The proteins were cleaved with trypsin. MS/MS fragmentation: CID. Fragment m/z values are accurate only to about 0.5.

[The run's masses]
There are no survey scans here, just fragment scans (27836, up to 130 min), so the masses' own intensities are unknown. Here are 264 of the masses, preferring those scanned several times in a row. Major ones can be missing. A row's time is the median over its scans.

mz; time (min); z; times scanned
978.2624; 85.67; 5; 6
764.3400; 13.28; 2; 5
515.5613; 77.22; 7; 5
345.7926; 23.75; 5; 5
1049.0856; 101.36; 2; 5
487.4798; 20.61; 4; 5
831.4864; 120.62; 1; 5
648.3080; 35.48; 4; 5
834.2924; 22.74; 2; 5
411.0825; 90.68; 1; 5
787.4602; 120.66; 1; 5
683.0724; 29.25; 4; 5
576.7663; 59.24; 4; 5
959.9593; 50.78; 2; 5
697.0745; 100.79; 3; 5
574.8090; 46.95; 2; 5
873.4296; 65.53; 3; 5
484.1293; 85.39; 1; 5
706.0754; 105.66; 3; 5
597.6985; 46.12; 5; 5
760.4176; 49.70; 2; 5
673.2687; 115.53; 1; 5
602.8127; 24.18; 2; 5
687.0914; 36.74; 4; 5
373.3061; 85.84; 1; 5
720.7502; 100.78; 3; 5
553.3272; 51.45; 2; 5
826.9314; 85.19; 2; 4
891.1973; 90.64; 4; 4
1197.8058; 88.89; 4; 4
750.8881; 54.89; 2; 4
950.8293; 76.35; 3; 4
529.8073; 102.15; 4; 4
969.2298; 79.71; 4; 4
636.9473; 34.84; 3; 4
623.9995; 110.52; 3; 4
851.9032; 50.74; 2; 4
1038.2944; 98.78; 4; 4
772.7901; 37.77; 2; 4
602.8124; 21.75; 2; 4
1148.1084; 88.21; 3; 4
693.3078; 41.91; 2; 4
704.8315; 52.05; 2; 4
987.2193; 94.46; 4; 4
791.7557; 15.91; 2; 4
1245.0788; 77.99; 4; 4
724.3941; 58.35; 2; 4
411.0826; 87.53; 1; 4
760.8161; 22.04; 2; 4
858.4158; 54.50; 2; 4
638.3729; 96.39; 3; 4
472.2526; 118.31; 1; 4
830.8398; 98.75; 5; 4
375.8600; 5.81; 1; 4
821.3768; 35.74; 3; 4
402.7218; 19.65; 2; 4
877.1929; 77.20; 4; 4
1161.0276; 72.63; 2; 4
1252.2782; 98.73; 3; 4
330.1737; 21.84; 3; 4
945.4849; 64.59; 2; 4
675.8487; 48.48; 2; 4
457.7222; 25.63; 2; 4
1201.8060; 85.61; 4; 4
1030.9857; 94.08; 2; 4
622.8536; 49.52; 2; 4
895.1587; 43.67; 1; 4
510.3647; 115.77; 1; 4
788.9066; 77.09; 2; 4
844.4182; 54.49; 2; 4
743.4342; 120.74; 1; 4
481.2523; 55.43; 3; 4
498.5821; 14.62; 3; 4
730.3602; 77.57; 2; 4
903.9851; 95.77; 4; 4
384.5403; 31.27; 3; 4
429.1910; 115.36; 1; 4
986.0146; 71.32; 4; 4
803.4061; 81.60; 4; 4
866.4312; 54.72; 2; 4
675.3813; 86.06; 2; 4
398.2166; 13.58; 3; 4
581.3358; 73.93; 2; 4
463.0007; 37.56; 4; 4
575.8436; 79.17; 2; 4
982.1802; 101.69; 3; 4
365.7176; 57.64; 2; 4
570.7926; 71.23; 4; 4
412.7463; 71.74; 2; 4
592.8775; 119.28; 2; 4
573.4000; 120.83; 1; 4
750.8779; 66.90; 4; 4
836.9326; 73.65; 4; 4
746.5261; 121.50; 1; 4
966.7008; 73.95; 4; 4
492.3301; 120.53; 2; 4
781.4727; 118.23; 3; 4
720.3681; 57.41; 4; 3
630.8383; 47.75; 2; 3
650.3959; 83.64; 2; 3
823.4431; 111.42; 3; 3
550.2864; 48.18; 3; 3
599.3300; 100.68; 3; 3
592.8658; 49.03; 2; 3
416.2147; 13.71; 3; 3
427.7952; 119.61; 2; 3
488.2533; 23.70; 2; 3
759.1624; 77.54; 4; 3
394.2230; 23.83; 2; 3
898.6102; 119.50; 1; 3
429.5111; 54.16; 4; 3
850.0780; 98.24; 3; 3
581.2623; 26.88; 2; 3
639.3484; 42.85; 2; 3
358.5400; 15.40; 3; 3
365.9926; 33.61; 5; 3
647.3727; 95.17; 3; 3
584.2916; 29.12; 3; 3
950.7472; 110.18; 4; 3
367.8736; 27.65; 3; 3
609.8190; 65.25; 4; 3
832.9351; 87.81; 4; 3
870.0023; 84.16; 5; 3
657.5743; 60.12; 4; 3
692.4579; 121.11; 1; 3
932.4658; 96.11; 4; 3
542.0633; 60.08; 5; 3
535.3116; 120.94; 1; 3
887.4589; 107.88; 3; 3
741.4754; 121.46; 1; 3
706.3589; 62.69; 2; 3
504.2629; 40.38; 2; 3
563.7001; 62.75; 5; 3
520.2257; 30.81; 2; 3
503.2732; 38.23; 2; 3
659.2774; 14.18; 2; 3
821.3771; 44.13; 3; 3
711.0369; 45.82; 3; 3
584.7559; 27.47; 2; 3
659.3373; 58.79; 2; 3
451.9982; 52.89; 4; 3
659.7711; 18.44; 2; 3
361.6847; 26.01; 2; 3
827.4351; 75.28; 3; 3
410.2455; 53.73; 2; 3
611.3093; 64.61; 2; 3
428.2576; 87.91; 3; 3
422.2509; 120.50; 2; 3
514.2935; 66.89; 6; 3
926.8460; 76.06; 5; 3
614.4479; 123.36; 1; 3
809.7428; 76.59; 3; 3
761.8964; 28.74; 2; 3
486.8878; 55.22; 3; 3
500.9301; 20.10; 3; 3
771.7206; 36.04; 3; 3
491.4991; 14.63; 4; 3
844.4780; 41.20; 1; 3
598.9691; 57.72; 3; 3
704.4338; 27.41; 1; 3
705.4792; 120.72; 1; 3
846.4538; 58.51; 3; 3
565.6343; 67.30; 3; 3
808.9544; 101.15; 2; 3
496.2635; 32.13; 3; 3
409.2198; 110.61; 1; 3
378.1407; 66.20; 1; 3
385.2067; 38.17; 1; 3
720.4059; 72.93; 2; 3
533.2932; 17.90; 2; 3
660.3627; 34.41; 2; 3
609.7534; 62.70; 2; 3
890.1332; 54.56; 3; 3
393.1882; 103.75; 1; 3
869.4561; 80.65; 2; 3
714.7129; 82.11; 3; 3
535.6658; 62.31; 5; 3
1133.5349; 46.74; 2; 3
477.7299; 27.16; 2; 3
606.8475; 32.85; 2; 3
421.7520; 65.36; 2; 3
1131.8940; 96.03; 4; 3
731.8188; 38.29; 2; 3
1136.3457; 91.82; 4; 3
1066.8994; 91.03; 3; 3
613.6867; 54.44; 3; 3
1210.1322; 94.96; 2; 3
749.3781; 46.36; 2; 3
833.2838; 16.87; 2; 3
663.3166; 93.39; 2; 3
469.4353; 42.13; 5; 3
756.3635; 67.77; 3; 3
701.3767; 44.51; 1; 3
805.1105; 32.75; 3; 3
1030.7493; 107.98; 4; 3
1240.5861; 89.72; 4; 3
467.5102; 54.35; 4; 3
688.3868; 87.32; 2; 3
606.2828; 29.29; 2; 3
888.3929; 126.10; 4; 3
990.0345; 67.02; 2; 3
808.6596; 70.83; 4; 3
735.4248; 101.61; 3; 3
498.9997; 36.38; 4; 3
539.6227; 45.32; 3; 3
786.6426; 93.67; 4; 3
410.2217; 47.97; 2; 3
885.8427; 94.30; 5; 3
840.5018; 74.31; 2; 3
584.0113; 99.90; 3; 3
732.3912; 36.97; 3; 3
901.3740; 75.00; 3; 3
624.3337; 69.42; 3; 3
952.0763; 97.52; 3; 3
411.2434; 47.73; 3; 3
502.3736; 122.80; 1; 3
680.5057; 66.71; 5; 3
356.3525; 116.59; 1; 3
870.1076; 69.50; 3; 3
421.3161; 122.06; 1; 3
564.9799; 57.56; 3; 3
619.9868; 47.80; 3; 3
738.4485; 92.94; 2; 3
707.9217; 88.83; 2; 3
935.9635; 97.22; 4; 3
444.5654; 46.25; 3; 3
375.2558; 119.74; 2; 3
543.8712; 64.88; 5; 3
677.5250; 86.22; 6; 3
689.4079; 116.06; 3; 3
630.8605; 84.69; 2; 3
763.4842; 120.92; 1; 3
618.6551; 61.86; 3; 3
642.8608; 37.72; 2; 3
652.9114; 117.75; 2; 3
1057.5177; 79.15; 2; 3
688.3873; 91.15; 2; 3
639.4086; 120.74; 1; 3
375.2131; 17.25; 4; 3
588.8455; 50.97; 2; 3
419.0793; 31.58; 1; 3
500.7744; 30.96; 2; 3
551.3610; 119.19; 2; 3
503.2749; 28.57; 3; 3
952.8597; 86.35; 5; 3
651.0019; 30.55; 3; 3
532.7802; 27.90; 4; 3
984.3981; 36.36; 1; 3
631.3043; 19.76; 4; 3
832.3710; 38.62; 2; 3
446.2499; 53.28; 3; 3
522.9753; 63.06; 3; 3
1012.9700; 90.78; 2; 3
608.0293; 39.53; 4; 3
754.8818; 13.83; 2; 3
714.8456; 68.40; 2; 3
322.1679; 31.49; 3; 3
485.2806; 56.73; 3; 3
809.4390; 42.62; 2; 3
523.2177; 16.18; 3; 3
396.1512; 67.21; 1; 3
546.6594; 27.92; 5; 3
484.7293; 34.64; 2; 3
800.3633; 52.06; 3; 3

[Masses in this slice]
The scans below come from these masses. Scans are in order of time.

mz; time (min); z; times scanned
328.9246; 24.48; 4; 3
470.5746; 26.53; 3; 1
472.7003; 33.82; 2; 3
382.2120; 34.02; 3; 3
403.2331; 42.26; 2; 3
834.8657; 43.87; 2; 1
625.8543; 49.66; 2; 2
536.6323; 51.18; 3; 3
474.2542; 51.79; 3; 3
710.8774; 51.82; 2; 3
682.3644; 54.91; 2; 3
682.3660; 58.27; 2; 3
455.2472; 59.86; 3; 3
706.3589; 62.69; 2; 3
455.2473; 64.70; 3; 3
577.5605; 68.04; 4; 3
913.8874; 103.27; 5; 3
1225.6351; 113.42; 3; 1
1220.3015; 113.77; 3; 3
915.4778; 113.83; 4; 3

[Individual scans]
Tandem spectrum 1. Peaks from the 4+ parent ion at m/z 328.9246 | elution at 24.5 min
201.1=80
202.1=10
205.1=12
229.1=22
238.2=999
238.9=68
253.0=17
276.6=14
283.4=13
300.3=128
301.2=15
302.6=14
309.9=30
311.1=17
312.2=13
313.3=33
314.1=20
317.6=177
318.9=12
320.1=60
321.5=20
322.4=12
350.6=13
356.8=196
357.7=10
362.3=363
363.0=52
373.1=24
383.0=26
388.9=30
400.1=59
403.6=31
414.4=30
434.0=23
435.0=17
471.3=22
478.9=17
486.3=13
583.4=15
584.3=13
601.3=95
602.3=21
Possible identities: {"DIKEDFRPHR": "near certain"}
Peaks accounted for:
201.1=80 a2
202.1=10 unknown
205.1=12 unknown
229.1=22 b2
238.2=999 y5^3+
238.9=68 unknown
253.0=17 unknown
276.6=14 unknown
283.4=13 unknown
300.3=128 unknown
301.2=15 unknown
302.6=14 unknown
309.9=30 unknown
311.1=17 unknown
312.2=13 unknown
313.3=33 unknown
314.1=20 unknown
317.6=177 unknown
318.9=12 unknown
320.1=60 unknown
321.5=20 unknown
322.4=12 unknown
350.6=13 unknown
356.8=196 y5^2+
357.7=10 unknown
362.3=363 y8^3+
363.0=52 unknown
373.1=24 unknown
383.0=26 unknown
388.9=30 unknown
400.1=59 unknown
403.6=31 unknown
414.4=30 y6^2+
434.0=23 unknown
435.0=17 unknown
471.3=22 unknown
478.9=17 unknown
486.3=13 unknown
583.4=15 unknown
584.3=13 unknown
601.3=95 b5
602.3=21 b5 isotope

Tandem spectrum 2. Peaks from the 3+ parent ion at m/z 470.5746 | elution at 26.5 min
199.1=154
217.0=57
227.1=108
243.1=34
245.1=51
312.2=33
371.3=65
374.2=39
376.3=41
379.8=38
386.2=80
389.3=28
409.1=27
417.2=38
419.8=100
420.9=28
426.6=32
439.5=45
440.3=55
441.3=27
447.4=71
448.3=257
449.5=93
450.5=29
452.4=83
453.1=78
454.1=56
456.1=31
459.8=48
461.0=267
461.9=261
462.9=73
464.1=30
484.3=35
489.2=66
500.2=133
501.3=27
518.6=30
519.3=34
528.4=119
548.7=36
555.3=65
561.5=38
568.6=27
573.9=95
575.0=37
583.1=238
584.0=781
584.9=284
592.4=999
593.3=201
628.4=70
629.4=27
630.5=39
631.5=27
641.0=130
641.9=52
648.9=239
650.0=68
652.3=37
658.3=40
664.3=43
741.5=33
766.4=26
Possible identities: {"LLQKC[Carbamidomethyl]DYDVQK": "near certain"}
Peaks accounted for:
199.1=154 a2
217.0=57 unknown
227.1=108 b2
243.1=34 unknown
245.1=51 unknown
312.2=33 unknown
371.3=65 unknown
374.2=39 y3
376.3=41 unknown
379.8=38 unknown
386.2=80 unknown
389.3=28 unknown
409.1=27 unknown
417.2=38 unknown
419.8=100 unknown
420.9=28 unknown
426.6=32 unknown
439.5=45 unknown
440.3=55 unknown
441.3=27 unknown
447.4=71 unknown
448.3=257 unknown
449.5=93 unknown
450.5=29 unknown
452.4=83 b7-18^2+
453.1=78 unknown
454.1=56 unknown
456.1=31 unknown
459.8=48 unknown
461.0=267 unknown
461.9=261 unknown
462.9=73 unknown
464.1=30 unknown
484.3=35 unknown
489.2=66 y4
500.2=133 unknown
501.3=27 unknown
518.6=30 unknown
519.3=34 unknown
528.4=119 y8^2+
548.7=36 unknown
555.3=65 unknown
561.5=38 unknown
568.6=27 unknown
573.9=95 unknown
575.0=37 unknown
583.1=238 unknown
584.0=781 unknown
584.9=284 unknown
592.4=999 y9^2+
593.3=201 unknown
628.4=70 unknown
629.4=27 unknown
630.5=39 unknown
631.5=27 unknown
641.0=130 unknown
641.9=52 unknown
648.9=239 y10^2+
650.0=68 unknown
652.3=37 y5
658.3=40 unknown
664.3=43 unknown
741.5=33 unknown
766.4=26 unknown

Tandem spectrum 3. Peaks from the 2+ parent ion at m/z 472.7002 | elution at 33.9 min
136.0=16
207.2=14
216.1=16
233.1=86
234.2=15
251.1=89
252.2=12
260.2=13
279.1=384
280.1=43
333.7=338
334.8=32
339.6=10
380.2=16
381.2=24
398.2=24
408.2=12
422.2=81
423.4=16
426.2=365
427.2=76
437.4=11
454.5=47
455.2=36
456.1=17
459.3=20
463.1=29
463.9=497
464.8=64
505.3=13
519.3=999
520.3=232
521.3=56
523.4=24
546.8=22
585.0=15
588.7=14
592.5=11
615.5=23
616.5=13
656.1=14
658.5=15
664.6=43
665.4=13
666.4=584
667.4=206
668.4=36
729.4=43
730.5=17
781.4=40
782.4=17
Possible identities: {"YDFPSC[Carbamidomethyl]R": "near certain"}
Peaks accounted for:
136.0=16 unknown
207.2=14 unknown
216.1=16 unknown
233.1=86 unknown
234.2=15 unknown
251.1=89 a2
252.2=12 unknown
260.2=13 unknown
279.1=384 b2
280.1=43 unknown
333.7=338 y5^2+
334.8=32 unknown
339.6=10 unknown
380.2=16 unknown
381.2=24 unknown
398.2=24 a3
408.2=12 unknown
422.2=81 y3
423.4=16 y3 isotope
426.2=365 b3
427.2=76 b3 isotope
437.4=11 unknown
454.5=47 unknown
455.2=36 unknown
456.1=17 unknown
459.3=20 unknown
463.1=29 unknown
463.9=497 precursor-18^2+
464.8=64 unknown
505.3=13 unknown
519.3=999 y4
520.3=232 y4 isotope
521.3=56 unknown
523.4=24 b4
546.8=22 unknown
585.0=15 unknown
588.7=14 unknown
592.5=11 unknown
615.5=23 unknown
616.5=13 unknown
656.1=14 unknown
658.5=15 unknown
664.6=43 unknown
665.4=13 unknown
666.4=584 y5
667.4=206 y5 isotope
668.4=36 unknown
729.4=43 unknown
730.5=17 unknown
781.4=40 y6
782.4=17 y6 isotope

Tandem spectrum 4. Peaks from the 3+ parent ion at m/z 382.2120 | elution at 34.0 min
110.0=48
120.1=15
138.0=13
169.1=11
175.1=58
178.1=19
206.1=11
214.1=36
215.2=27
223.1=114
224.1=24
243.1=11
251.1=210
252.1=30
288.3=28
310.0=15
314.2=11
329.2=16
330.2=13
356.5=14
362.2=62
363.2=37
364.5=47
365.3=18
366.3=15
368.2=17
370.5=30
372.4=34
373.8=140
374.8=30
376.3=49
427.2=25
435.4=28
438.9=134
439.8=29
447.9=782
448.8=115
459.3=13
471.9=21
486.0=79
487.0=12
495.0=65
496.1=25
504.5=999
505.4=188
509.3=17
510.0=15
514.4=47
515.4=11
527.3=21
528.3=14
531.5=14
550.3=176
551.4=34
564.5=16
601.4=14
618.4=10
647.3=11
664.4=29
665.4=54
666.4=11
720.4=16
Possible identities: {"HLEFSSLRR": "near certain"}
Peaks accounted for:
110.0=48 unknown
120.1=15 unknown
138.0=13 unknown
169.1=11 unknown
175.1=58 y1
178.1=19 unknown
206.1=11 unknown
214.1=36 unknown
215.2=27 unknown
223.1=114 a2 or y3^2+
224.1=24 unknown
243.1=11 unknown
251.1=210 b2
252.1=30 unknown
288.3=28 unknown
310.0=15 unknown
314.2=11 unknown
329.2=16 unknown
330.2=13 unknown
356.5=14 unknown
362.2=62 b3-18
363.2=37 unknown
364.5=47 unknown
365.3=18 unknown
366.3=15 unknown
368.2=17 unknown
370.5=30 unknown
372.4=34 unknown
373.8=140 unknown
374.8=30 unknown
376.3=49 unknown
427.2=25 unknown
435.4=28 unknown
438.9=134 y7-18^2+
439.8=29 unknown
447.9=782 y7^2+
448.8=115 unknown
459.3=13 unknown
471.9=21 unknown
486.0=79 b8^2+
487.0=12 unknown
495.0=65 unknown
496.1=25 unknown
504.5=999 y8^2+
505.4=188 unknown
509.3=17 unknown
510.0=15 unknown
514.4=47 unknown
515.4=11 unknown
527.3=21 b4
528.3=14 unknown
531.5=14 unknown
550.3=176 unknown
551.4=34 unknown
564.5=16 unknown
601.4=14 unknown
618.4=10 unknown
647.3=11 unknown
664.4=29 unknown
665.4=54 unknown
666.4=11 unknown
720.4=16 unknown

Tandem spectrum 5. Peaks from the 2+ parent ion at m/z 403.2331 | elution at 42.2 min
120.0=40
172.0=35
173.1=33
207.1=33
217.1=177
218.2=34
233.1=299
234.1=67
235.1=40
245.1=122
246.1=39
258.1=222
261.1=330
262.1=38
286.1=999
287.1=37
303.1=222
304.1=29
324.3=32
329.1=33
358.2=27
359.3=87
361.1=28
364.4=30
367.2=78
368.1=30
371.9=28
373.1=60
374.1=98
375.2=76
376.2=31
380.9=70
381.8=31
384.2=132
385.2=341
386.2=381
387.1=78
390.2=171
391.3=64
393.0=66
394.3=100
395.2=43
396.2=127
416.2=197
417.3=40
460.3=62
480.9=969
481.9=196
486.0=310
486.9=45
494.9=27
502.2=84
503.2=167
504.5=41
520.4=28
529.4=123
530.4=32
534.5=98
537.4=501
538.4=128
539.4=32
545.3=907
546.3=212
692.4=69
Possible identities: {"LFELGAR": "likely"}
Peaks accounted for:
120.0=40 immonium F
172.0=35 unknown
173.1=33 unknown
207.1=33 unknown
217.1=177 unknown
218.2=34 unknown
233.1=299 a2
234.1=67 unknown
235.1=40 unknown
245.1=122 unknown
246.1=39 unknown
258.1=222 unknown
261.1=330 b2
262.1=38 unknown
286.1=999 y3-17
287.1=37 unknown
303.1=222 y3
304.1=29 unknown
324.3=32 unknown
329.1=33 unknown
358.2=27 unknown
359.3=87 unknown
361.1=28 unknown
364.4=30 unknown
367.2=78 unknown
368.1=30 unknown
371.9=28 unknown
373.1=60 unknown
374.1=98 unknown
375.2=76 unknown
376.2=31 unknown
380.9=70 unknown
381.8=31 unknown
384.2=132 unknown
385.2=341 unknown
386.2=381 unknown
387.1=78 unknown
390.2=171 b3
391.3=64 b3 isotope
393.0=66 unknown
394.3=100 precursor-18^2+
395.2=43 unknown
396.2=127 unknown
416.2=197 y4
417.3=40 y4 isotope
460.3=62 unknown
480.9=969 unknown
481.9=196 unknown
486.0=310 unknown
486.9=45 unknown
494.9=27 unknown
502.2=84 unknown
503.2=167 b4
504.5=41 unknown
520.4=28 unknown
529.4=123 unknown
530.4=32 unknown
534.5=98 unknown
537.4=501 unknown
538.4=128 unknown
539.4=32 unknown
545.3=907 y5
546.3=212 y5 isotope
692.4=69 y6

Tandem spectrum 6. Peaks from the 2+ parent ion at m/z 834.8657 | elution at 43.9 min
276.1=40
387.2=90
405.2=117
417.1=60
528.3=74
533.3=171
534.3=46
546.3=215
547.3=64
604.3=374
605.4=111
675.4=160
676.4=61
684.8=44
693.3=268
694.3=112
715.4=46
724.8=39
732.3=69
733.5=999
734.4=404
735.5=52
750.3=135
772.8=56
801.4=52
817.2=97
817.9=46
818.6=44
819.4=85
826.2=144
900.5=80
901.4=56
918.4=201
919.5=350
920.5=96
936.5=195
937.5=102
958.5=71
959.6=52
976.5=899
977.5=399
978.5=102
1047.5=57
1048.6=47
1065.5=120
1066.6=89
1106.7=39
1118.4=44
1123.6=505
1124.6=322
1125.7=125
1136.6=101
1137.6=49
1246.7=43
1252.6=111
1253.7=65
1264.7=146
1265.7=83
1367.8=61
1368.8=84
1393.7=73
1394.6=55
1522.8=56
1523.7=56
Possible identities: {"SDVDEFGSVEAQEEK": "near certain"}
Peaks accounted for:
276.1=40 y2
387.2=90 y3-18
405.2=117 y3
417.1=60 b4
528.3=74 b5-18
533.3=171 y4
534.3=46 y4 isotope
546.3=215 b5
547.3=64 b5 isotope
604.3=374 y5
605.4=111 y5 isotope
675.4=160 b6-18
676.4=61 b6-18 isotope
684.8=44 unknown
693.3=268 b6
694.3=112 b6 isotope
715.4=46 y6-18
724.8=39 unknown
732.3=69 b7-18
733.5=999 y6
734.4=404 y6 isotope
735.5=52 unknown
750.3=135 b7
772.8=56 unknown
801.4=52 unknown
817.2=97 unknown
817.9=46 unknown
818.6=44 unknown
819.4=85 b8-18
826.2=144 precursor-18^2+
900.5=80 unknown
901.4=56 unknown
918.4=201 b9-18
919.5=350 y8
920.5=96 y8 isotope
936.5=195 b9
937.5=102 b9 isotope
958.5=71 y9-18
959.6=52 unknown
976.5=899 y9
977.5=399 y9 isotope
978.5=102 unknown
1047.5=57 b10-18
1048.6=47 b10-18 isotope
1065.5=120 b10
1066.6=89 b10 isotope
1106.7=39 y10-17
1118.4=44 b11-18
1123.6=505 y10
1124.6=322 y10 isotope
1125.7=125 unknown
1136.6=101 b11
1137.6=49 b11 isotope
1246.7=43 b12-18
1252.6=111 y11
1253.7=65 y11 isotope
1264.7=146 b12
1265.7=83 b12 isotope
1367.8=61 y12
1368.8=84 unknown
1393.7=73 b13
1394.6=55 b13 isotope
1522.8=56 b14
1523.7=56 b14 isotope

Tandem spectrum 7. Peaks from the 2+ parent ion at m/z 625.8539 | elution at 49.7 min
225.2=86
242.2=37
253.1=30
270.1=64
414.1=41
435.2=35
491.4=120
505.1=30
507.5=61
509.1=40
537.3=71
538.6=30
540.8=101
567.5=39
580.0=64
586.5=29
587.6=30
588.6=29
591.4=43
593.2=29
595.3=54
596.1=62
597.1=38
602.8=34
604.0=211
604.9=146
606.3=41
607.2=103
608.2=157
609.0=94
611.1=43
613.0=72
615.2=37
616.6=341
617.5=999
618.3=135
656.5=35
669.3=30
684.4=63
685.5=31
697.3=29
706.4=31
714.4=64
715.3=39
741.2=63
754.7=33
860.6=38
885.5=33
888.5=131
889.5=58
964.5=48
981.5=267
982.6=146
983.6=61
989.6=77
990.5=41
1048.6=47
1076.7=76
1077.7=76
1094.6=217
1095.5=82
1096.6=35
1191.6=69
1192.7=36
Possible identities: {"RLPK[Acetyl]FGFTSR": "near certain"}
Peaks accounted for:
225.2=86 unknown
242.2=37 a2
253.1=30 b2-17
270.1=64 b2
414.1=41 unknown
435.2=35 unknown
491.4=120 y8^2+
505.1=30 unknown
507.5=61 unknown
509.1=40 unknown
537.3=71 b4
538.6=30 unknown
540.8=101 unknown
567.5=39 unknown
580.0=64 unknown
586.5=29 unknown
587.6=30 unknown
588.6=29 unknown
591.4=43 unknown
593.2=29 unknown
595.3=54 unknown
596.1=62 unknown
597.1=38 unknown
602.8=34 unknown
604.0=211 unknown
604.9=146 unknown
606.3=41 unknown
607.2=103 unknown
608.2=157 unknown
609.0=94 unknown
611.1=43 unknown
613.0=72 unknown
615.2=37 unknown
616.6=341 precursor-18^2+
617.5=999 unknown
618.3=135 unknown
656.5=35 unknown
669.3=30 unknown
684.4=63 b5
685.5=31 b5 isotope
697.3=29 y6-17
706.4=31 unknown
714.4=64 y6
715.3=39 y6 isotope
741.2=63 unknown
754.7=33 unknown
860.6=38 unknown
885.5=33 unknown
888.5=131 b7
889.5=58 b7 isotope
964.5=48 y8-17
981.5=267 y8
982.6=146 y8 isotope
983.6=61 unknown
989.6=77 b8
990.5=41 b8 isotope
1048.6=47 a9
1076.7=76 unknown
1077.7=76 unknown
1094.6=217 y9
1095.5=82 y9 isotope
1096.6=35 unknown
1191.6=69 unknown
1192.7=36 unknown

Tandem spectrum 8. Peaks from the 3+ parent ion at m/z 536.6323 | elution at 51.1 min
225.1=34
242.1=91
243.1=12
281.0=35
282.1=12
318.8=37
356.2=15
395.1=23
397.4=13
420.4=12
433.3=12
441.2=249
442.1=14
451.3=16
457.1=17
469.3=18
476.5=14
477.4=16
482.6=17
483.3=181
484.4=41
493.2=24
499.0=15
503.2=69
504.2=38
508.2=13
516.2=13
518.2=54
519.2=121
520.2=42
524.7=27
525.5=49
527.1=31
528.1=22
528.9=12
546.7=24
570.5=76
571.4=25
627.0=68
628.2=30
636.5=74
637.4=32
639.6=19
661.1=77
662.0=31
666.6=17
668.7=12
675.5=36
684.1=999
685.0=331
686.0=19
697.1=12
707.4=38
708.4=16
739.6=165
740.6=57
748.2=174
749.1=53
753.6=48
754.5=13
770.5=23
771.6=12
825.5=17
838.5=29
Possible identities: {"LQNLSTLMAPTYKK": "near certain"}
Peaks accounted for:
225.1=34 b2-17
242.1=91 b2
243.1=12 unknown
281.0=35 unknown
282.1=12 unknown
318.8=37 unknown
356.2=15 unknown
395.1=23 unknown
397.4=13 unknown
420.4=12 unknown
433.3=12 unknown
441.2=249 a4
442.1=14 unknown
451.3=16 unknown
457.1=17 unknown
469.3=18 unknown
476.5=14 unknown
477.4=16 unknown
482.6=17 unknown
483.3=181 unknown
484.4=41 unknown
493.2=24 unknown
499.0=15 unknown
503.2=69 unknown
504.2=38 unknown
508.2=13 unknown
516.2=13 unknown
518.2=54 unknown
519.2=121 unknown
520.2=42 unknown
524.7=27 unknown
525.5=49 unknown
527.1=31 unknown
528.1=22 unknown
528.9=12 unknown
546.7=24 unknown
570.5=76 y10^2+
571.4=25 unknown
627.0=68 y11^2+
628.2=30 unknown
636.5=74 y5
637.4=32 y5 isotope
639.6=19 unknown
661.1=77 unknown
662.0=31 unknown
666.6=17 unknown
668.7=12 unknown
675.5=36 unknown
684.1=999 y12^2+
685.0=331 unknown
686.0=19 unknown
697.1=12 unknown
707.4=38 y6
708.4=16 y6 isotope
739.6=165 unknown
740.6=57 unknown
748.2=174 y13^2+
749.1=53 unknown
753.6=48 unknown
754.5=13 unknown
770.5=23 b7
771.6=12 b7 isotope
825.5=17 unknown
838.5=29 y7

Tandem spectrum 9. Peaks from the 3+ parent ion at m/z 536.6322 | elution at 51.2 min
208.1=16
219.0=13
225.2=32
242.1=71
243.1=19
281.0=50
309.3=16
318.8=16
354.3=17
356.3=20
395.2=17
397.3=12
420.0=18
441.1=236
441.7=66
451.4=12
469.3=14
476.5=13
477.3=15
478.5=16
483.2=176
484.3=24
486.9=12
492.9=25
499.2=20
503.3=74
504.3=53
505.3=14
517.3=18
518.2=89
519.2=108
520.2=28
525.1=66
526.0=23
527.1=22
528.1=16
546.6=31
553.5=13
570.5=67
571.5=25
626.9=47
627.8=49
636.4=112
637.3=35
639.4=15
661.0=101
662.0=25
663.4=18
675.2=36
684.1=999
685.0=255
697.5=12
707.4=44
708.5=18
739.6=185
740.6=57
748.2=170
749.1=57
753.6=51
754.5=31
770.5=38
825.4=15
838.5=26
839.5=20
The same precursor as scan 8 and at about the same time. Recurring here: scan 8's b7, y5, y6, y7, y10^2+, y11^2+, y12^2+ and y13^2+.
Possible identities: {"LQNLSTLMAPTYKK": "near certain"}
Peaks accounted for:
208.1=16 unknown
219.0=13 unknown
225.2=32 b2-17
242.1=71 b2
243.1=19 unknown
281.0=50 unknown
309.3=16 unknown
318.8=16 unknown
354.3=17 unknown
356.3=20 unknown
395.2=17 unknown
397.3=12 unknown
420.0=18 unknown
441.1=236 unknown
441.7=66 unknown
451.4=12 unknown
469.3=14 unknown
476.5=13 unknown
477.3=15 unknown
478.5=16 unknown
483.2=176 unknown
484.3=24 unknown
486.9=12 unknown
492.9=25 unknown
499.2=20 unknown
503.3=74 unknown
504.3=53 unknown
505.3=14 unknown
517.3=18 unknown
518.2=89 y9-18^2+ or y9-17^2+
519.2=108 unknown
520.2=28 unknown
525.1=66 unknown
526.0=23 unknown
527.1=22 unknown
528.1=16 unknown
546.6=31 unknown
553.5=13 unknown
570.5=67 y10^2+
571.5=25 unknown
626.9=47 y11^2+
627.8=49 unknown
636.4=112 y5
637.3=35 y5 isotope
639.4=15 unknown
661.0=101 unknown
662.0=25 unknown
663.4=18 unknown
675.2=36 unknown
684.1=999 y12^2+
685.0=255 unknown
697.5=12 unknown
707.4=44 y6
708.5=18 y6 isotope
739.6=185 unknown
740.6=57 unknown
748.2=170 y13^2+
749.1=57 unknown
753.6=51 unknown
754.5=31 unknown
770.5=38 b7
825.4=15 unknown
838.5=26 y7
839.5=20 unknown

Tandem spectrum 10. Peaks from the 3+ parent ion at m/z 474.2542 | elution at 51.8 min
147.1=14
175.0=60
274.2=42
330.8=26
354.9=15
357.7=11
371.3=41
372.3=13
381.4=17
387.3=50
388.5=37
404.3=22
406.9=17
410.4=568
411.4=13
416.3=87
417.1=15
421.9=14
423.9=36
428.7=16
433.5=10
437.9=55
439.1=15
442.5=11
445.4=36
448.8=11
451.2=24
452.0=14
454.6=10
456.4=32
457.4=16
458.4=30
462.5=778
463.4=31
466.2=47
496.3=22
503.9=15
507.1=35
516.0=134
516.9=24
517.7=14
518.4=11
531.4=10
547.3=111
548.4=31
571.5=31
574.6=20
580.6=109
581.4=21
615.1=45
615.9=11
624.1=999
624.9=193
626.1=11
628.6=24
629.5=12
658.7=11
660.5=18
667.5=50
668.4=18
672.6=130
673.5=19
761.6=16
Possible identities: {"SSSEEKLLC[Carbamidomethyl]LVR": "near certain"}
Peaks accounted for:
147.1=14 unknown
175.0=60 unknown
274.2=42 y2
330.8=26 y5^2+
354.9=15 unknown
357.7=11 unknown
371.3=41 unknown
372.3=13 unknown
381.4=17 unknown
387.3=50 unknown
388.5=37 unknown
404.3=22 unknown
406.9=17 unknown
410.4=568 y10-18^3+
411.4=13 unknown
416.3=87 y10^3+
417.1=15 unknown
421.9=14 unknown
423.9=36 unknown
428.7=16 unknown
433.5=10 unknown
437.9=55 b8^2+
439.1=15 unknown
442.5=11 unknown
445.4=36 unknown
448.8=11 unknown
451.2=24 unknown
452.0=14 unknown
454.6=10 unknown
456.4=32 unknown
457.4=16 unknown
458.4=30 unknown
462.5=778 unknown
463.4=31 unknown
466.2=47 unknown
496.3=22 unknown
503.9=15 unknown
507.1=35 unknown
516.0=134 y8^2+
516.9=24 unknown
517.7=14 unknown
518.4=11 unknown
531.4=10 unknown
547.3=111 y4
548.4=31 y4 isotope
571.5=31 unknown
574.6=20 unknown
580.6=109 y9^2+
581.4=21 unknown
615.1=45 unknown
615.9=11 unknown
624.1=999 y10^2+ or b11^2+
624.9=193 unknown
626.1=11 unknown
628.6=24 unknown
629.5=12 unknown
658.7=11 unknown
660.5=18 unknown
667.5=50 y11^2+
668.4=18 unknown
672.6=130 unknown
673.5=19 unknown
761.6=16 unknown

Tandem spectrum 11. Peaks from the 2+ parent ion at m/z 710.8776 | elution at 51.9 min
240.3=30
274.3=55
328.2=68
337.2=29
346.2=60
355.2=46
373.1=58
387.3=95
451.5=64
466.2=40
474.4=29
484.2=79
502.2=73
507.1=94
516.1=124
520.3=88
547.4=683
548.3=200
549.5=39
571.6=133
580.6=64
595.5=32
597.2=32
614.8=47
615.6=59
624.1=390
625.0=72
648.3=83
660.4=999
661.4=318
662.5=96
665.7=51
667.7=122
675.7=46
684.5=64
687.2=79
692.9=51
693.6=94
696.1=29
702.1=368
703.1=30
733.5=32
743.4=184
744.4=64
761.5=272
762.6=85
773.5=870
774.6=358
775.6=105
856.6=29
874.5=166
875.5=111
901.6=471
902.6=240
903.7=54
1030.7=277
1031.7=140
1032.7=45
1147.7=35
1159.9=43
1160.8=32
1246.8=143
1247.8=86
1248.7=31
The same neutral mass as scan 10, at another charge and at about the same time. The peaks in common include scan 10's y2, y4, y8^2+, y9^2+ and y11^2+.
Possible identities: {"SSSEEKLLC[Carbamidomethyl]LVR": "near certain"}
Peaks accounted for:
240.3=30 unknown
274.3=55 y2
328.2=68 unknown
337.2=29 unknown
346.2=60 unknown
355.2=46 unknown
373.1=58 unknown
387.3=95 y3 or y6^2+
451.5=64 y7^2+
466.2=40 unknown
474.4=29 unknown
484.2=79 unknown
502.2=73 b5-18
507.1=94 y8-18^2+
516.1=124 y8^2+
520.3=88 b5
547.4=683 y4
548.3=200 y4 isotope
549.5=39 unknown
571.6=133 y9-18^2+
580.6=64 y9^2+
595.5=32 unknown
597.2=32 unknown
614.8=47 unknown
615.6=59 unknown
624.1=390 y10^2+ or b11^2+
625.0=72 unknown
648.3=83 b6
660.4=999 y5
661.4=318 y5 isotope
662.5=96 unknown
665.7=51 unknown
667.7=122 y11^2+
675.7=46 unknown
684.5=64 unknown
687.2=79 unknown
692.9=51 unknown
693.6=94 unknown
696.1=29 unknown
702.1=368 precursor-18^2+
703.1=30 unknown
733.5=32 a7
743.4=184 b7-18
744.4=64 unknown
761.5=272 b7
762.6=85 b7 isotope
773.5=870 y6
774.6=358 y6 isotope
775.6=105 unknown
856.6=29 b8-18
874.5=166 b8
875.5=111 b8 isotope
901.6=471 y7
902.6=240 y7 isotope
903.7=54 unknown
1030.7=277 y8
1031.7=140 y8 isotope
1032.7=45 unknown
1147.7=35 b10
1159.9=43 y9
1160.8=32 y9 isotope
1246.8=143 y10
1247.8=86 y10 isotope
1248.7=31 unknown

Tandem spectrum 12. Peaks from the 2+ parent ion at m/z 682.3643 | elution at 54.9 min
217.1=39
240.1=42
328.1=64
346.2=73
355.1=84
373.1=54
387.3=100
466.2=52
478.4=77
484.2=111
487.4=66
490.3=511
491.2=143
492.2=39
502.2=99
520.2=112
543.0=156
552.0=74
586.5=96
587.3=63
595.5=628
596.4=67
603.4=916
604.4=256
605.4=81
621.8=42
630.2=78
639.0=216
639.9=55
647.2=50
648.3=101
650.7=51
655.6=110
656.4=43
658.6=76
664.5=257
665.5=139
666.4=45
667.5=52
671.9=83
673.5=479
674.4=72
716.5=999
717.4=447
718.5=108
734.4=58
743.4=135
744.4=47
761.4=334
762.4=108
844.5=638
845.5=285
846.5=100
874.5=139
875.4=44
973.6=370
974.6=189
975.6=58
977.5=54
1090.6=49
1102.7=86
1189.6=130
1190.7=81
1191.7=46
Against scan 11, the neutral mass is about 57.03 Da lighter. Recurring here: that scan's b5, b6, b7 and b8. Shifted by that mass: that scan's b10 to 1090.6, y4 to 490.3, y5 to 603.4, y6 to 716.5, y7 to 844.5.
Possible identities: {"SSSEEKLLCLVR": "near certain"}
Peaks accounted for:
217.1=39 unknown
240.1=42 unknown
328.1=64 unknown
346.2=73 unknown
355.1=84 unknown
373.1=54 b4-18
387.3=100 y3
466.2=52 unknown
478.4=77 unknown
484.2=111 unknown
487.4=66 y8^2+
490.3=511 y4
491.2=143 y4 isotope
492.2=39 unknown
502.2=99 b5-18
520.2=112 b5
543.0=156 y9-18^2+
552.0=74 y9^2+
586.5=96 unknown
587.3=63 unknown
595.5=628 y10^2+ or b11^2+
596.4=67 unknown
603.4=916 y5
604.4=256 y5 isotope
605.4=81 unknown
621.8=42 unknown
630.2=78 unknown
639.0=216 y11^2+
639.9=55 unknown
647.2=50 unknown
648.3=101 b6
650.7=51 unknown
655.6=110 unknown
656.4=43 unknown
658.6=76 unknown
664.5=257 unknown
665.5=139 unknown
666.4=45 unknown
667.5=52 unknown
671.9=83 unknown
673.5=479 precursor-18^2+
674.4=72 unknown
716.5=999 y6
717.4=447 y6 isotope
718.5=108 unknown
734.4=58 unknown
743.4=135 b7-18
744.4=47 unknown
761.4=334 b7
762.4=108 b7 isotope
844.5=638 y7
845.5=285 y7 isotope
846.5=100 unknown
874.5=139 b8
875.4=44 b8 isotope
973.6=370 y8
974.6=189 y8 isotope
975.6=58 unknown
977.5=54 b9
1090.6=49 b10
1102.7=86 y9
1189.6=130 y10 or b11
1190.7=81 unknown
1191.7=46 unknown

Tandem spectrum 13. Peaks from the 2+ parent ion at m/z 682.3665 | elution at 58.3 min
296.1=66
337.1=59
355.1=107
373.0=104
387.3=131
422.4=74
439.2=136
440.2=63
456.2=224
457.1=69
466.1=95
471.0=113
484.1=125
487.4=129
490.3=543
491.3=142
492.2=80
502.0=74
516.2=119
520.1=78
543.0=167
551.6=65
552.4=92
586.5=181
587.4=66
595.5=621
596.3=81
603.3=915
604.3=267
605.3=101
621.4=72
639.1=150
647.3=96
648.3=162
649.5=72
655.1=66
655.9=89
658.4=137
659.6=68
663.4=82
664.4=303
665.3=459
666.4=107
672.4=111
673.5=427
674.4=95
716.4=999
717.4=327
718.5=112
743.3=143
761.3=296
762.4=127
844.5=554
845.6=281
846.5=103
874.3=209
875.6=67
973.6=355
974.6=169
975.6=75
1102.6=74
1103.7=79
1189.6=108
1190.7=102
The same precursor as scan 12, but 3 min later. The peaks in common include that scan's y3, y4, y5, y6, y7, y8, y8^2+ and y9.
Possible identities: {"SSSEEKLLCLVR": "near certain"}
Peaks accounted for:
296.1=66 unknown
337.1=59 unknown
355.1=107 unknown
373.0=104 unknown
387.3=131 y3
422.4=74 unknown
439.2=136 unknown
440.2=63 unknown
456.2=224 unknown
457.1=69 unknown
466.1=95 unknown
471.0=113 unknown
484.1=125 unknown
487.4=129 y8^2+
490.3=543 y4
491.3=142 y4 isotope
492.2=80 unknown
502.0=74 unknown
516.2=119 unknown
520.1=78 b5
543.0=167 unknown
551.6=65 unknown
552.4=92 unknown
586.5=181 unknown
587.4=66 unknown
595.5=621 y10^2+ or b11^2+
596.3=81 unknown
603.3=915 y5
604.3=267 y5 isotope
605.3=101 unknown
621.4=72 unknown
639.1=150 unknown
647.3=96 unknown
648.3=162 b6
649.5=72 unknown
655.1=66 unknown
655.9=89 unknown
658.4=137 unknown
659.6=68 unknown
663.4=82 unknown
664.4=303 unknown
665.3=459 unknown
666.4=107 unknown
672.4=111 unknown
673.5=427 precursor-18^2+
674.4=95 unknown
716.4=999 y6
717.4=327 y6 isotope
718.5=112 unknown
743.3=143 b7-18
761.3=296 b7
762.4=127 b7 isotope
844.5=554 y7
845.6=281 y7 isotope
846.5=103 unknown
874.3=209 b8
875.6=67 unknown
973.6=355 y8
974.6=169 y8 isotope
975.6=75 unknown
1102.6=74 y9
1103.7=79 unknown
1189.6=108 y10 or b11
1190.7=102 unknown

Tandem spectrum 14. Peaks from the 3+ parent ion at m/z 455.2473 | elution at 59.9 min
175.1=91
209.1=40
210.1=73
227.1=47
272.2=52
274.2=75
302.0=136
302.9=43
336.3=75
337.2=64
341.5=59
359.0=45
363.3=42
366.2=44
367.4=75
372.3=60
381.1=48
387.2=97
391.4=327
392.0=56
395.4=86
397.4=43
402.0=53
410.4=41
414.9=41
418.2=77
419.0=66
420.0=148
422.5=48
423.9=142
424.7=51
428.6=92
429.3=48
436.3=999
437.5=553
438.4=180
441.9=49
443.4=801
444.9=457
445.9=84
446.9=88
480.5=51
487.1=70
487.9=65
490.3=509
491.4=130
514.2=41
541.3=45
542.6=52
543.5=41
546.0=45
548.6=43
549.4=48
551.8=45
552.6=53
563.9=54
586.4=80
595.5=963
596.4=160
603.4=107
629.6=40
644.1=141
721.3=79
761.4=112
The same neutral mass as scan 13, in a different charge state, but 2 min later. Shared peaks include scan 13's b7, y3, y4 and y5.
Possible identities: {"SSSEEKLLCLVR": "near certain"}
Peaks accounted for:
175.1=91 y1 or b2
209.1=40 unknown
210.1=73 unknown
227.1=47 unknown
272.2=52 unknown
274.2=75 y2
302.0=136 unknown
302.9=43 unknown
336.3=75 unknown
337.2=64 unknown
341.5=59 unknown
359.0=45 unknown
363.3=42 unknown
366.2=44 unknown
367.4=75 unknown
372.3=60 unknown
381.1=48 unknown
387.2=97 y3
391.4=327 unknown
392.0=56 unknown
395.4=86 unknown
397.4=43 unknown
402.0=53 unknown
410.4=41 unknown
414.9=41 unknown
418.2=77 unknown
419.0=66 unknown
420.0=148 unknown
422.5=48 unknown
423.9=142 unknown
424.7=51 unknown
428.6=92 unknown
429.3=48 unknown
436.3=999 unknown
437.5=553 unknown
438.4=180 unknown
441.9=49 unknown
443.4=801 unknown
444.9=457 unknown
445.9=84 unknown
446.9=88 unknown
480.5=51 unknown
487.1=70 unknown
487.9=65 unknown
490.3=509 y4
491.4=130 y4 isotope
514.2=41 unknown
541.3=45 unknown
542.6=52 unknown
543.5=41 unknown
546.0=45 unknown
548.6=43 unknown
549.4=48 unknown
551.8=45 unknown
552.6=53 unknown
563.9=54 unknown
586.4=80 unknown
595.5=963 y10^2+ or b11^2+
596.4=160 unknown
603.4=107 y5
629.6=40 unknown
644.1=141 unknown
721.3=79 unknown
761.4=112 b7

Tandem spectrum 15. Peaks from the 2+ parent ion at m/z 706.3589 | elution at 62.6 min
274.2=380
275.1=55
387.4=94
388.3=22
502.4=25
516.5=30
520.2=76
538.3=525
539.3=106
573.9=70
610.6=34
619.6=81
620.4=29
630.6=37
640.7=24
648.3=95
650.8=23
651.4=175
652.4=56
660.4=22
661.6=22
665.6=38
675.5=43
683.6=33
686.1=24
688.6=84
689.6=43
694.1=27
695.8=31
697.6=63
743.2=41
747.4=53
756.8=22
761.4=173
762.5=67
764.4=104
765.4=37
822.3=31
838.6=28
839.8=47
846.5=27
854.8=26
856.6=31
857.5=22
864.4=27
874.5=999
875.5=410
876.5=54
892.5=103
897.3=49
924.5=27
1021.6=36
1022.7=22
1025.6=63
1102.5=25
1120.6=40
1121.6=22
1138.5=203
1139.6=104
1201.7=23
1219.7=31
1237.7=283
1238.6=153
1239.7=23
Against scan 11, this peptide measures about 9.04 Da lighter. Recurring here: scan 11's b5, b6, b7, b8 and y2. Moved by the same mass: scan 11's b10 to 1138.5, y4 to 538.3, y5 to 651.4, y6 to 764.4, y7 to 892.5.
Possible identities: {"SSSEEKLLC[Trioxidation]LVR": "very likely"}
Peaks accounted for:
274.2=380 y2
275.1=55 unknown
387.4=94 y3
388.3=22 y3 isotope
502.4=25 unknown
516.5=30 unknown
520.2=76 b5
538.3=525 y4
539.3=106 y4 isotope
573.9=70 unknown
610.6=34 unknown
619.6=81 y10^2+ or b11^2+
620.4=29 unknown
630.6=37 unknown
640.7=24 unknown
648.3=95 b6
650.8=23 unknown
651.4=175 y5
652.4=56 y5 isotope
660.4=22 unknown
661.6=22 unknown
665.6=38 unknown
675.5=43 unknown
683.6=33 unknown
686.1=24 unknown
688.6=84 unknown
689.6=43 unknown
694.1=27 unknown
695.8=31 unknown
697.6=63 unknown
743.2=41 unknown
747.4=53 y6-17
756.8=22 unknown
761.4=173 b7
762.5=67 b7 isotope
764.4=104 y6
765.4=37 y6 isotope
822.3=31 unknown
838.6=28 unknown
839.8=47 unknown
846.5=27 a8
854.8=26 unknown
856.6=31 unknown
857.5=22 unknown
864.4=27 unknown
874.5=999 b8
875.5=410 b8 isotope
876.5=54 unknown
892.5=103 y7
897.3=49 unknown
924.5=27 unknown
1021.6=36 y8
1022.7=22 y8 isotope
1025.6=63 b9
1102.5=25 unknown
1120.6=40 b10-18
1121.6=22 unknown
1138.5=203 b10
1139.6=104 b10 isotope
1201.7=23 unknown
1219.7=31 unknown
1237.7=283 y10 or b11
1238.6=153 unknown
1239.7=23 unknown

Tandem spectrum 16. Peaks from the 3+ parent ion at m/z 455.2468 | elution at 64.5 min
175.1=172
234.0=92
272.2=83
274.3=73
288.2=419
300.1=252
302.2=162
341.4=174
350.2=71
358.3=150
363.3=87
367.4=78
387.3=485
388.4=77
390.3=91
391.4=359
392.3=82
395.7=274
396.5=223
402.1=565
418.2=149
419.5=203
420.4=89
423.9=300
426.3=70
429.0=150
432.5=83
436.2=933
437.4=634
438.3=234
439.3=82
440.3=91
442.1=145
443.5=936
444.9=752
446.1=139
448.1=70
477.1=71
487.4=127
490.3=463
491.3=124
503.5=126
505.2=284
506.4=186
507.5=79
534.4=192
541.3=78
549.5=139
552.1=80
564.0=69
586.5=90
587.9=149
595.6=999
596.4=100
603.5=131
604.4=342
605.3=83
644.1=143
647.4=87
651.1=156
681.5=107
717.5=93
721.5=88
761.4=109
Same neutral mass as scan 13, at another charge, but 6 min later. Recurring here: scan 13's b7, y3, y4, y5 and y8^2+.
Possible identities: {"SSSEEKLLCLVR": "near certain"}
Peaks accounted for:
175.1=172 b2 or y1
234.0=92 unknown
272.2=83 unknown
274.3=73 y2
288.2=419 unknown
300.1=252 unknown
302.2=162 y5^2+
341.4=174 unknown
350.2=71 unknown
358.3=150 unknown
363.3=87 unknown
367.4=78 unknown
387.3=485 y3
388.4=77 y3 isotope
390.3=91 unknown
391.4=359 unknown
392.3=82 unknown
395.7=274 unknown
396.5=223 unknown
402.1=565 unknown
418.2=149 unknown
419.5=203 unknown
420.4=89 unknown
423.9=300 unknown
426.3=70 y11^3+
429.0=150 unknown
432.5=83 unknown
436.2=933 unknown
437.4=634 unknown
438.3=234 unknown
439.3=82 unknown
440.3=91 unknown
442.1=145 unknown
443.5=936 unknown
444.9=752 unknown
446.1=139 unknown
448.1=70 unknown
477.1=71 unknown
487.4=127 y8^2+
490.3=463 y4
491.3=124 y4 isotope
503.5=126 unknown
505.2=284 unknown
506.4=186 unknown
507.5=79 unknown
534.4=192 unknown
541.3=78 unknown
549.5=139 unknown
552.1=80 y9^2+
564.0=69 unknown
586.5=90 unknown
587.9=149 unknown
595.6=999 y10^2+ or b11^2+
596.4=100 unknown
603.5=131 y5
604.4=342 unknown
605.3=83 unknown
644.1=143 unknown
647.4=87 unknown
651.1=156 unknown
681.5=107 unknown
717.5=93 unknown
721.5=88 unknown
761.4=109 b7

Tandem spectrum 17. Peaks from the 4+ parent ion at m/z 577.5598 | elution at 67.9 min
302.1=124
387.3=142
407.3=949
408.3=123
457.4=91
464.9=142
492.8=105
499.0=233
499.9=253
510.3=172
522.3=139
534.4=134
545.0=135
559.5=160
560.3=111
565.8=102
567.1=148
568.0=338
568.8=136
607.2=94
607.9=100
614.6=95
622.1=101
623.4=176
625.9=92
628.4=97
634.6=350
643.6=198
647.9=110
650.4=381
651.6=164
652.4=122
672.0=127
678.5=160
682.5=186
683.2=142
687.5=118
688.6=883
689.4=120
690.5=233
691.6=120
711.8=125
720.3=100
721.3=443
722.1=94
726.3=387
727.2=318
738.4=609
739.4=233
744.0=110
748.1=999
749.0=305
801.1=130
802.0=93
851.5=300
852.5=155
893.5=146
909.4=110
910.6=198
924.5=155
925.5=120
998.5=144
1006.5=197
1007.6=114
Possible identities: {"MLDKAVSERIVHDYKDIFK": "near certain"}
Peaks accounted for:
302.1=124 unknown
387.3=142 unknown
407.3=949 y3
408.3=123 y3 isotope
457.4=91 unknown
464.9=142 unknown
492.8=105 unknown
499.0=233 unknown
499.9=253 unknown
510.3=172 unknown
522.3=139 y4
534.4=134 unknown
545.0=135 unknown
559.5=160 b5
560.3=111 unknown
565.8=102 unknown
567.1=148 unknown
568.0=338 unknown
568.8=136 unknown
607.2=94 unknown
607.9=100 unknown
614.6=95 unknown
622.1=101 b11^2+
623.4=176 unknown
625.9=92 unknown
628.4=97 unknown
634.6=350 b16^3+
643.6=198 unknown
647.9=110 unknown
650.4=381 y5
651.6=164 unknown
652.4=122 unknown
672.0=127 unknown
678.5=160 unknown
682.5=186 unknown
683.2=142 unknown
687.5=118 unknown
688.6=883 y17^3+
689.4=120 unknown
690.5=233 b12^2+
691.6=120 unknown
711.8=125 unknown
720.3=100 unknown
721.3=443 b18^3+
722.1=94 unknown
726.3=387 y18^3+
727.2=318 unknown
738.4=609 unknown
739.4=233 unknown
744.0=110 unknown
748.1=999 b13^2+
749.0=305 unknown
801.1=130 unknown
802.0=93 unknown
851.5=300 unknown
852.5=155 unknown
893.5=146 b15^2+
909.4=110 unknown
910.6=198 unknown
924.5=155 unknown
925.5=120 unknown
998.5=144 unknown
1006.5=197 unknown
1007.6=114 unknown

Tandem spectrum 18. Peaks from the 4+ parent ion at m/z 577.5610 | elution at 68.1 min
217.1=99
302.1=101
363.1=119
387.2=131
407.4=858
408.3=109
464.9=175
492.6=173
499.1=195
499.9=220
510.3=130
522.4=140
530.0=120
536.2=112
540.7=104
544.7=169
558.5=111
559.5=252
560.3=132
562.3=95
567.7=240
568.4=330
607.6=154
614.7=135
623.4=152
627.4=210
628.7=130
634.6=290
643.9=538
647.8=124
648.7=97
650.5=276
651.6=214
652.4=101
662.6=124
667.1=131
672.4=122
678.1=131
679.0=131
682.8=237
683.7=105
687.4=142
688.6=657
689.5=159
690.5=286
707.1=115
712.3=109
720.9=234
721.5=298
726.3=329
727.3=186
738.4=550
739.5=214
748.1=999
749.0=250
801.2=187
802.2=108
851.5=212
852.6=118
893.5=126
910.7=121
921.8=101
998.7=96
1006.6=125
The same precursor as scan 17 and at about the same time. Recurring here: scan 17's b12^2+, b13^2+, b15^2+, y3, y4, y5, y17^3+ and y18^3+.
Possible identities: {"MLDKAVSERIVHDYKDIFK": "near certain"}
Peaks accounted for:
217.1=99 unknown
302.1=101 unknown
363.1=119 unknown
387.2=131 unknown
407.4=858 y3
408.3=109 y3 isotope
464.9=175 unknown
492.6=173 unknown
499.1=195 unknown
499.9=220 unknown
510.3=130 unknown
522.4=140 y4
530.0=120 unknown
536.2=112 unknown
540.7=104 unknown
544.7=169 unknown
558.5=111 unknown
559.5=252 b5
560.3=132 unknown
562.3=95 unknown
567.7=240 unknown
568.4=330 unknown
607.6=154 unknown
614.7=135 unknown
623.4=152 unknown
627.4=210 unknown
628.7=130 unknown
634.6=290 unknown
643.9=538 unknown
647.8=124 unknown
648.7=97 unknown
650.5=276 y5
651.6=214 unknown
652.4=101 unknown
662.6=124 unknown
667.1=131 unknown
672.4=122 unknown
678.1=131 unknown
679.0=131 unknown
682.8=237 unknown
683.7=105 unknown
687.4=142 unknown
688.6=657 y17^3+
689.5=159 unknown
690.5=286 b12^2+
707.1=115 unknown
712.3=109 unknown
720.9=234 unknown
721.5=298 unknown
726.3=329 y18^3+
727.3=186 unknown
738.4=550 unknown
739.5=214 unknown
748.1=999 b13^2+
749.0=250 unknown
801.2=187 unknown
802.2=108 unknown
851.5=212 unknown
852.6=118 unknown
893.5=126 b15^2+
910.7=121 y15^2+
921.8=101 unknown
998.7=96 unknown
1006.6=125 unknown

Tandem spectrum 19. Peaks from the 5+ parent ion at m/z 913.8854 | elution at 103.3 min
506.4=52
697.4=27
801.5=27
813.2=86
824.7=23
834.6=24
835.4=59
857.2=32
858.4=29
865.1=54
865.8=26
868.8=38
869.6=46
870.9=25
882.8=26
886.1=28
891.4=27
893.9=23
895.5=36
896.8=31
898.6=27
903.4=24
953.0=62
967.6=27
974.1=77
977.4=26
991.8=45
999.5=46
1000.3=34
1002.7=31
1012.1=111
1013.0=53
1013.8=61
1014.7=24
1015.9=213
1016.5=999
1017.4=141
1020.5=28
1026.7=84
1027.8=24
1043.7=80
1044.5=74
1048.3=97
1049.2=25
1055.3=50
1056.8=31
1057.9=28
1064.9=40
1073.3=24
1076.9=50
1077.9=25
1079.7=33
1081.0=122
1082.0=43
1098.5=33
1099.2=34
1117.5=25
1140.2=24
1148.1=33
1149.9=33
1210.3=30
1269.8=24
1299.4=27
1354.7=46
Possible identities: none found

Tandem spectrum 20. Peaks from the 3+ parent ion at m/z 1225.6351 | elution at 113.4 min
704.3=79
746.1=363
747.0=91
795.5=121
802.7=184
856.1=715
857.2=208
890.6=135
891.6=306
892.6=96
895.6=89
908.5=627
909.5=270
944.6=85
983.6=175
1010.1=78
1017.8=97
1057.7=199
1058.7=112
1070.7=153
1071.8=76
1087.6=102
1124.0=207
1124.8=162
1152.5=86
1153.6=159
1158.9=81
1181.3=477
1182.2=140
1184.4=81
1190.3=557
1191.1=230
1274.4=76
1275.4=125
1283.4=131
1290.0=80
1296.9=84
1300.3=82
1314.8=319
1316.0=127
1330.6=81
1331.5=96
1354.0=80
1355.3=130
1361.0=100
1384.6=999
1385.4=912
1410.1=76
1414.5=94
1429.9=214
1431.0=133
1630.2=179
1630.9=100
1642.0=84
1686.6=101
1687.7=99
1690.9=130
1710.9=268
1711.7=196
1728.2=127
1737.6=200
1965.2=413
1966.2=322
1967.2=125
Possible identities: {"LIAGPAANSLPPIVDPDPLIPC[Carbamidomethyl]DLM[Oxidation]DGRDAFLTLA": "toss-up"}
Peaks accounted for:
704.3=79 unknown
746.1=363 unknown
747.0=91 unknown
795.5=121 b9
802.7=184 unknown
856.1=715 y15^2+
857.2=208 unknown
890.6=135 b10-18
891.6=306 b10-17
892.6=96 b10-17 isotope
895.6=89 unknown
908.5=627 b10
909.5=270 b10 isotope
944.6=85 unknown
983.6=175 unknown
1010.1=78 unknown
1017.8=97 y18^2+
1057.7=199 unknown
1058.7=112 unknown
1070.7=153 unknown
1071.8=76 unknown
1087.6=102 unknown
1124.0=207 y20^2+
1124.8=162 unknown
1152.5=86 unknown
1153.6=159 unknown
1158.9=81 unknown
1181.3=477 y21^2+
1182.2=140 unknown
1184.4=81 unknown
1190.3=557 unknown
1191.1=230 unknown
1274.4=76 unknown
1275.4=125 unknown
1283.4=131 unknown
1290.0=80 b25-18^2+
1296.9=84 unknown
1300.3=82 unknown
1314.8=319 b14
1316.0=127 b14 isotope
1330.6=81 unknown
1331.5=96 unknown
1354.0=80 unknown
1355.3=130 unknown
1361.0=100 unknown
1384.6=999 y25^2+
1385.4=912 unknown
1410.1=76 unknown
1414.5=94 unknown
1429.9=214 b15
1431.0=133 b15 isotope
1630.2=179 b31^2+
1630.9=100 unknown
1642.0=84 b17
1686.6=101 b32^2+
1687.7=99 unknown
1690.9=130 unknown
1710.9=268 y15
1711.7=196 y15 isotope
1728.2=127 unknown
1737.6=200 unknown
1965.2=413 b20
1966.2=322 b20 isotope
1967.2=125 unknown

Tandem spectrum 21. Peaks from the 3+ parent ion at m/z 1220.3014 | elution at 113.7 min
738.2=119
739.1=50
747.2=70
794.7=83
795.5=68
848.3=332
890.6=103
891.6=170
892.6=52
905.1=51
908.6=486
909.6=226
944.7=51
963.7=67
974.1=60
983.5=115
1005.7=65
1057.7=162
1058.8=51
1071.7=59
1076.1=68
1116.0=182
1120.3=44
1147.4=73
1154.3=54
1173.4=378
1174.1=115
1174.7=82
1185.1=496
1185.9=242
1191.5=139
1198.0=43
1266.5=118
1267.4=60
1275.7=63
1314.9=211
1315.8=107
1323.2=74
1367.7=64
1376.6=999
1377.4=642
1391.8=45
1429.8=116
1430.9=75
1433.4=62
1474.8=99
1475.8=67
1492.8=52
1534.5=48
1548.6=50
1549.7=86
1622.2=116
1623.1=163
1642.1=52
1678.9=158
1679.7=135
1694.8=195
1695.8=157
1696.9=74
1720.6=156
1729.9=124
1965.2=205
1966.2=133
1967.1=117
Possible identities: {"LIAGPAANSLPPIVDPDPLIPC[Carbamidomethyl]DLMDGRDAFLTLA": "very likely"}
Peaks accounted for:
738.2=119 unknown
739.1=50 unknown
747.2=70 unknown
794.7=83 unknown
795.5=68 unknown
848.3=332 y15^2+
890.6=103 b10-18
891.6=170 b10-17
892.6=52 b10-17 isotope
905.1=51 unknown
908.6=486 b10
909.6=226 b10 isotope
944.7=51 unknown
963.7=67 y9
974.1=60 b20-18^2+
983.5=115 b20^2+
1005.7=65 b11
1057.7=162 unknown
1058.8=51 unknown
1071.7=59 unknown
1076.1=68 unknown
1116.0=182 y20^2+
1120.3=44 unknown
1147.4=73 unknown
1154.3=54 unknown
1173.4=378 y21^2+
1174.1=115 unknown
1174.7=82 unknown
1185.1=496 unknown
1185.9=242 unknown
1191.5=139 y11-18
1198.0=43 unknown
1266.5=118 unknown
1267.4=60 unknown
1275.7=63 unknown
1314.9=211 b14
1315.8=107 b14 isotope
1323.2=74 unknown
1367.7=64 unknown
1376.6=999 y25^2+
1377.4=642 unknown
1391.8=45 unknown
1429.8=116 b15
1430.9=75 b15 isotope
1433.4=62 unknown
1474.8=99 unknown
1475.8=67 unknown
1492.8=52 unknown
1534.5=48 unknown
1548.6=50 b30^2+
1549.7=86 unknown
1622.2=116 b31^2+
1623.1=163 unknown
1642.1=52 b17
1678.9=158 unknown
1679.7=135 unknown
1694.8=195 y15
1695.8=157 y15 isotope
1696.9=74 unknown
1720.6=156 unknown
1729.9=124 unknown
1965.2=205 b20
1966.2=133 b20 isotope
1967.1=117 unknown

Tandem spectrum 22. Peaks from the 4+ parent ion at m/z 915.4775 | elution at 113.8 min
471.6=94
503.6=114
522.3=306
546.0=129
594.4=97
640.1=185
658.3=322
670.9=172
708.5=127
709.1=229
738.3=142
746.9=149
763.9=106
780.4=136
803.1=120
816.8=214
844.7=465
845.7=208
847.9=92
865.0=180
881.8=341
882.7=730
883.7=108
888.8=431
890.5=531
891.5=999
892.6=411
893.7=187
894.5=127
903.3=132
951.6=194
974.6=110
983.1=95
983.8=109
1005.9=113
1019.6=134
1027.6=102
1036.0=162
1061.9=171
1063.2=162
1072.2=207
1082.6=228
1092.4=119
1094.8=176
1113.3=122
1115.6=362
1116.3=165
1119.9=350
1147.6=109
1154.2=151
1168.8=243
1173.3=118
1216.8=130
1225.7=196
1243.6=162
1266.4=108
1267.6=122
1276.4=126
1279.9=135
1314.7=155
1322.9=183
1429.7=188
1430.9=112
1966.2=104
The same neutral mass as scan 21, in a different charge state and at about the same time. The peaks in common include that scan's b14, b15, b20^2+, y15^2+, y20^2+ and y21^2+.
Possible identities: {"LIAGPAANSLPPIVDPDPLIPC[Carbamidomethyl]DLMDGRDAFLTLA": "toss-up"}
Peaks accounted for:
471.6=94 unknown
503.6=114 unknown
522.3=306 unknown
546.0=129 unknown
594.4=97 b7
640.1=185 unknown
658.3=322 unknown
670.9=172 unknown
708.5=127 b8
709.1=229 unknown
738.3=142 unknown
746.9=149 unknown
763.9=106 unknown
780.4=136 unknown
803.1=120 unknown
816.8=214 unknown
844.7=465 unknown
845.7=208 unknown
847.9=92 y15^2+
865.0=180 unknown
881.8=341 unknown
882.7=730 unknown
883.7=108 unknown
888.8=431 unknown
890.5=531 b10-18
891.5=999 b10-17
892.6=411 b10-17 isotope
893.7=187 unknown
894.5=127 unknown
903.3=132 unknown
951.6=194 unknown
974.6=110 unknown
983.1=95 b20^2+
983.8=109 unknown
1005.9=113 unknown
1019.6=134 unknown
1027.6=102 unknown
1036.0=162 unknown
1061.9=171 unknown
1063.2=162 unknown
1072.2=207 unknown
1082.6=228 unknown
1092.4=119 unknown
1094.8=176 unknown
1113.3=122 unknown
1115.6=362 y20^2+
1116.3=165 unknown
1119.9=350 unknown
1147.6=109 unknown
1154.2=151 unknown
1168.8=243 unknown
1173.3=118 y21^2+
1216.8=130 b24-18^2+
1225.7=196 b24^2+
1243.6=162 unknown
1266.4=108 unknown
1267.6=122 unknown
1276.4=126 unknown
1279.9=135 unknown
1314.7=155 b14
1322.9=183 y12
1429.7=188 b15
1430.9=112 unknown
1966.2=104 unknown

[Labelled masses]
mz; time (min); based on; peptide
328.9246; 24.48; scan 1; DIKEDFRPHR
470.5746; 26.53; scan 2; LLQKC[Carbamidomethyl]DYDVQK
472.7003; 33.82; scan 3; YDFPSC[Carbamidomethyl]R
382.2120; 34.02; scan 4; HLEFSSLRR
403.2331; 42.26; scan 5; LFELGAR (uncertain)
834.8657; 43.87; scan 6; SDVDEFGSVEAQEEK
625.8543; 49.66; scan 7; RLPK[Acetyl]FGFTSR
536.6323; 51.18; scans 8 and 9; LQNLSTLMAPTYKK
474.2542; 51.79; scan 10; SSSEEKLLC[Carbamidomethyl]LVR
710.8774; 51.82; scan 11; SSSEEKLLC[Carbamidomethyl]LVR
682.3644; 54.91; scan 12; SSSEEKLLCLVR
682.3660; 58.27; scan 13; SSSEEKLLCLVR
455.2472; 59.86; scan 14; SSSEEKLLCLVR
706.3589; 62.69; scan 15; SSSEEKLLC[Trioxidation]LVR
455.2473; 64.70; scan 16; SSSEEKLLCLVR
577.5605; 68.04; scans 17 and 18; MLDKAVSERIVHDYKDIFK
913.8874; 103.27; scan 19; unknown
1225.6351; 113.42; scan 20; LIAGPAANSLPPIVDPDPLIPC[Carbamidomethyl]DLM[Oxidation]DGRDAFLTLA (uncertain)
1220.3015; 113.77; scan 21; LIAGPAANSLPPIVDPDPLIPC[Carbamidomethyl]DLMDGRDAFLTLA
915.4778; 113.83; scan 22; LIAGPAANSLPPIVDPDPLIPC[Carbamidomethyl]DLMDGRDAFLTLA (uncertain)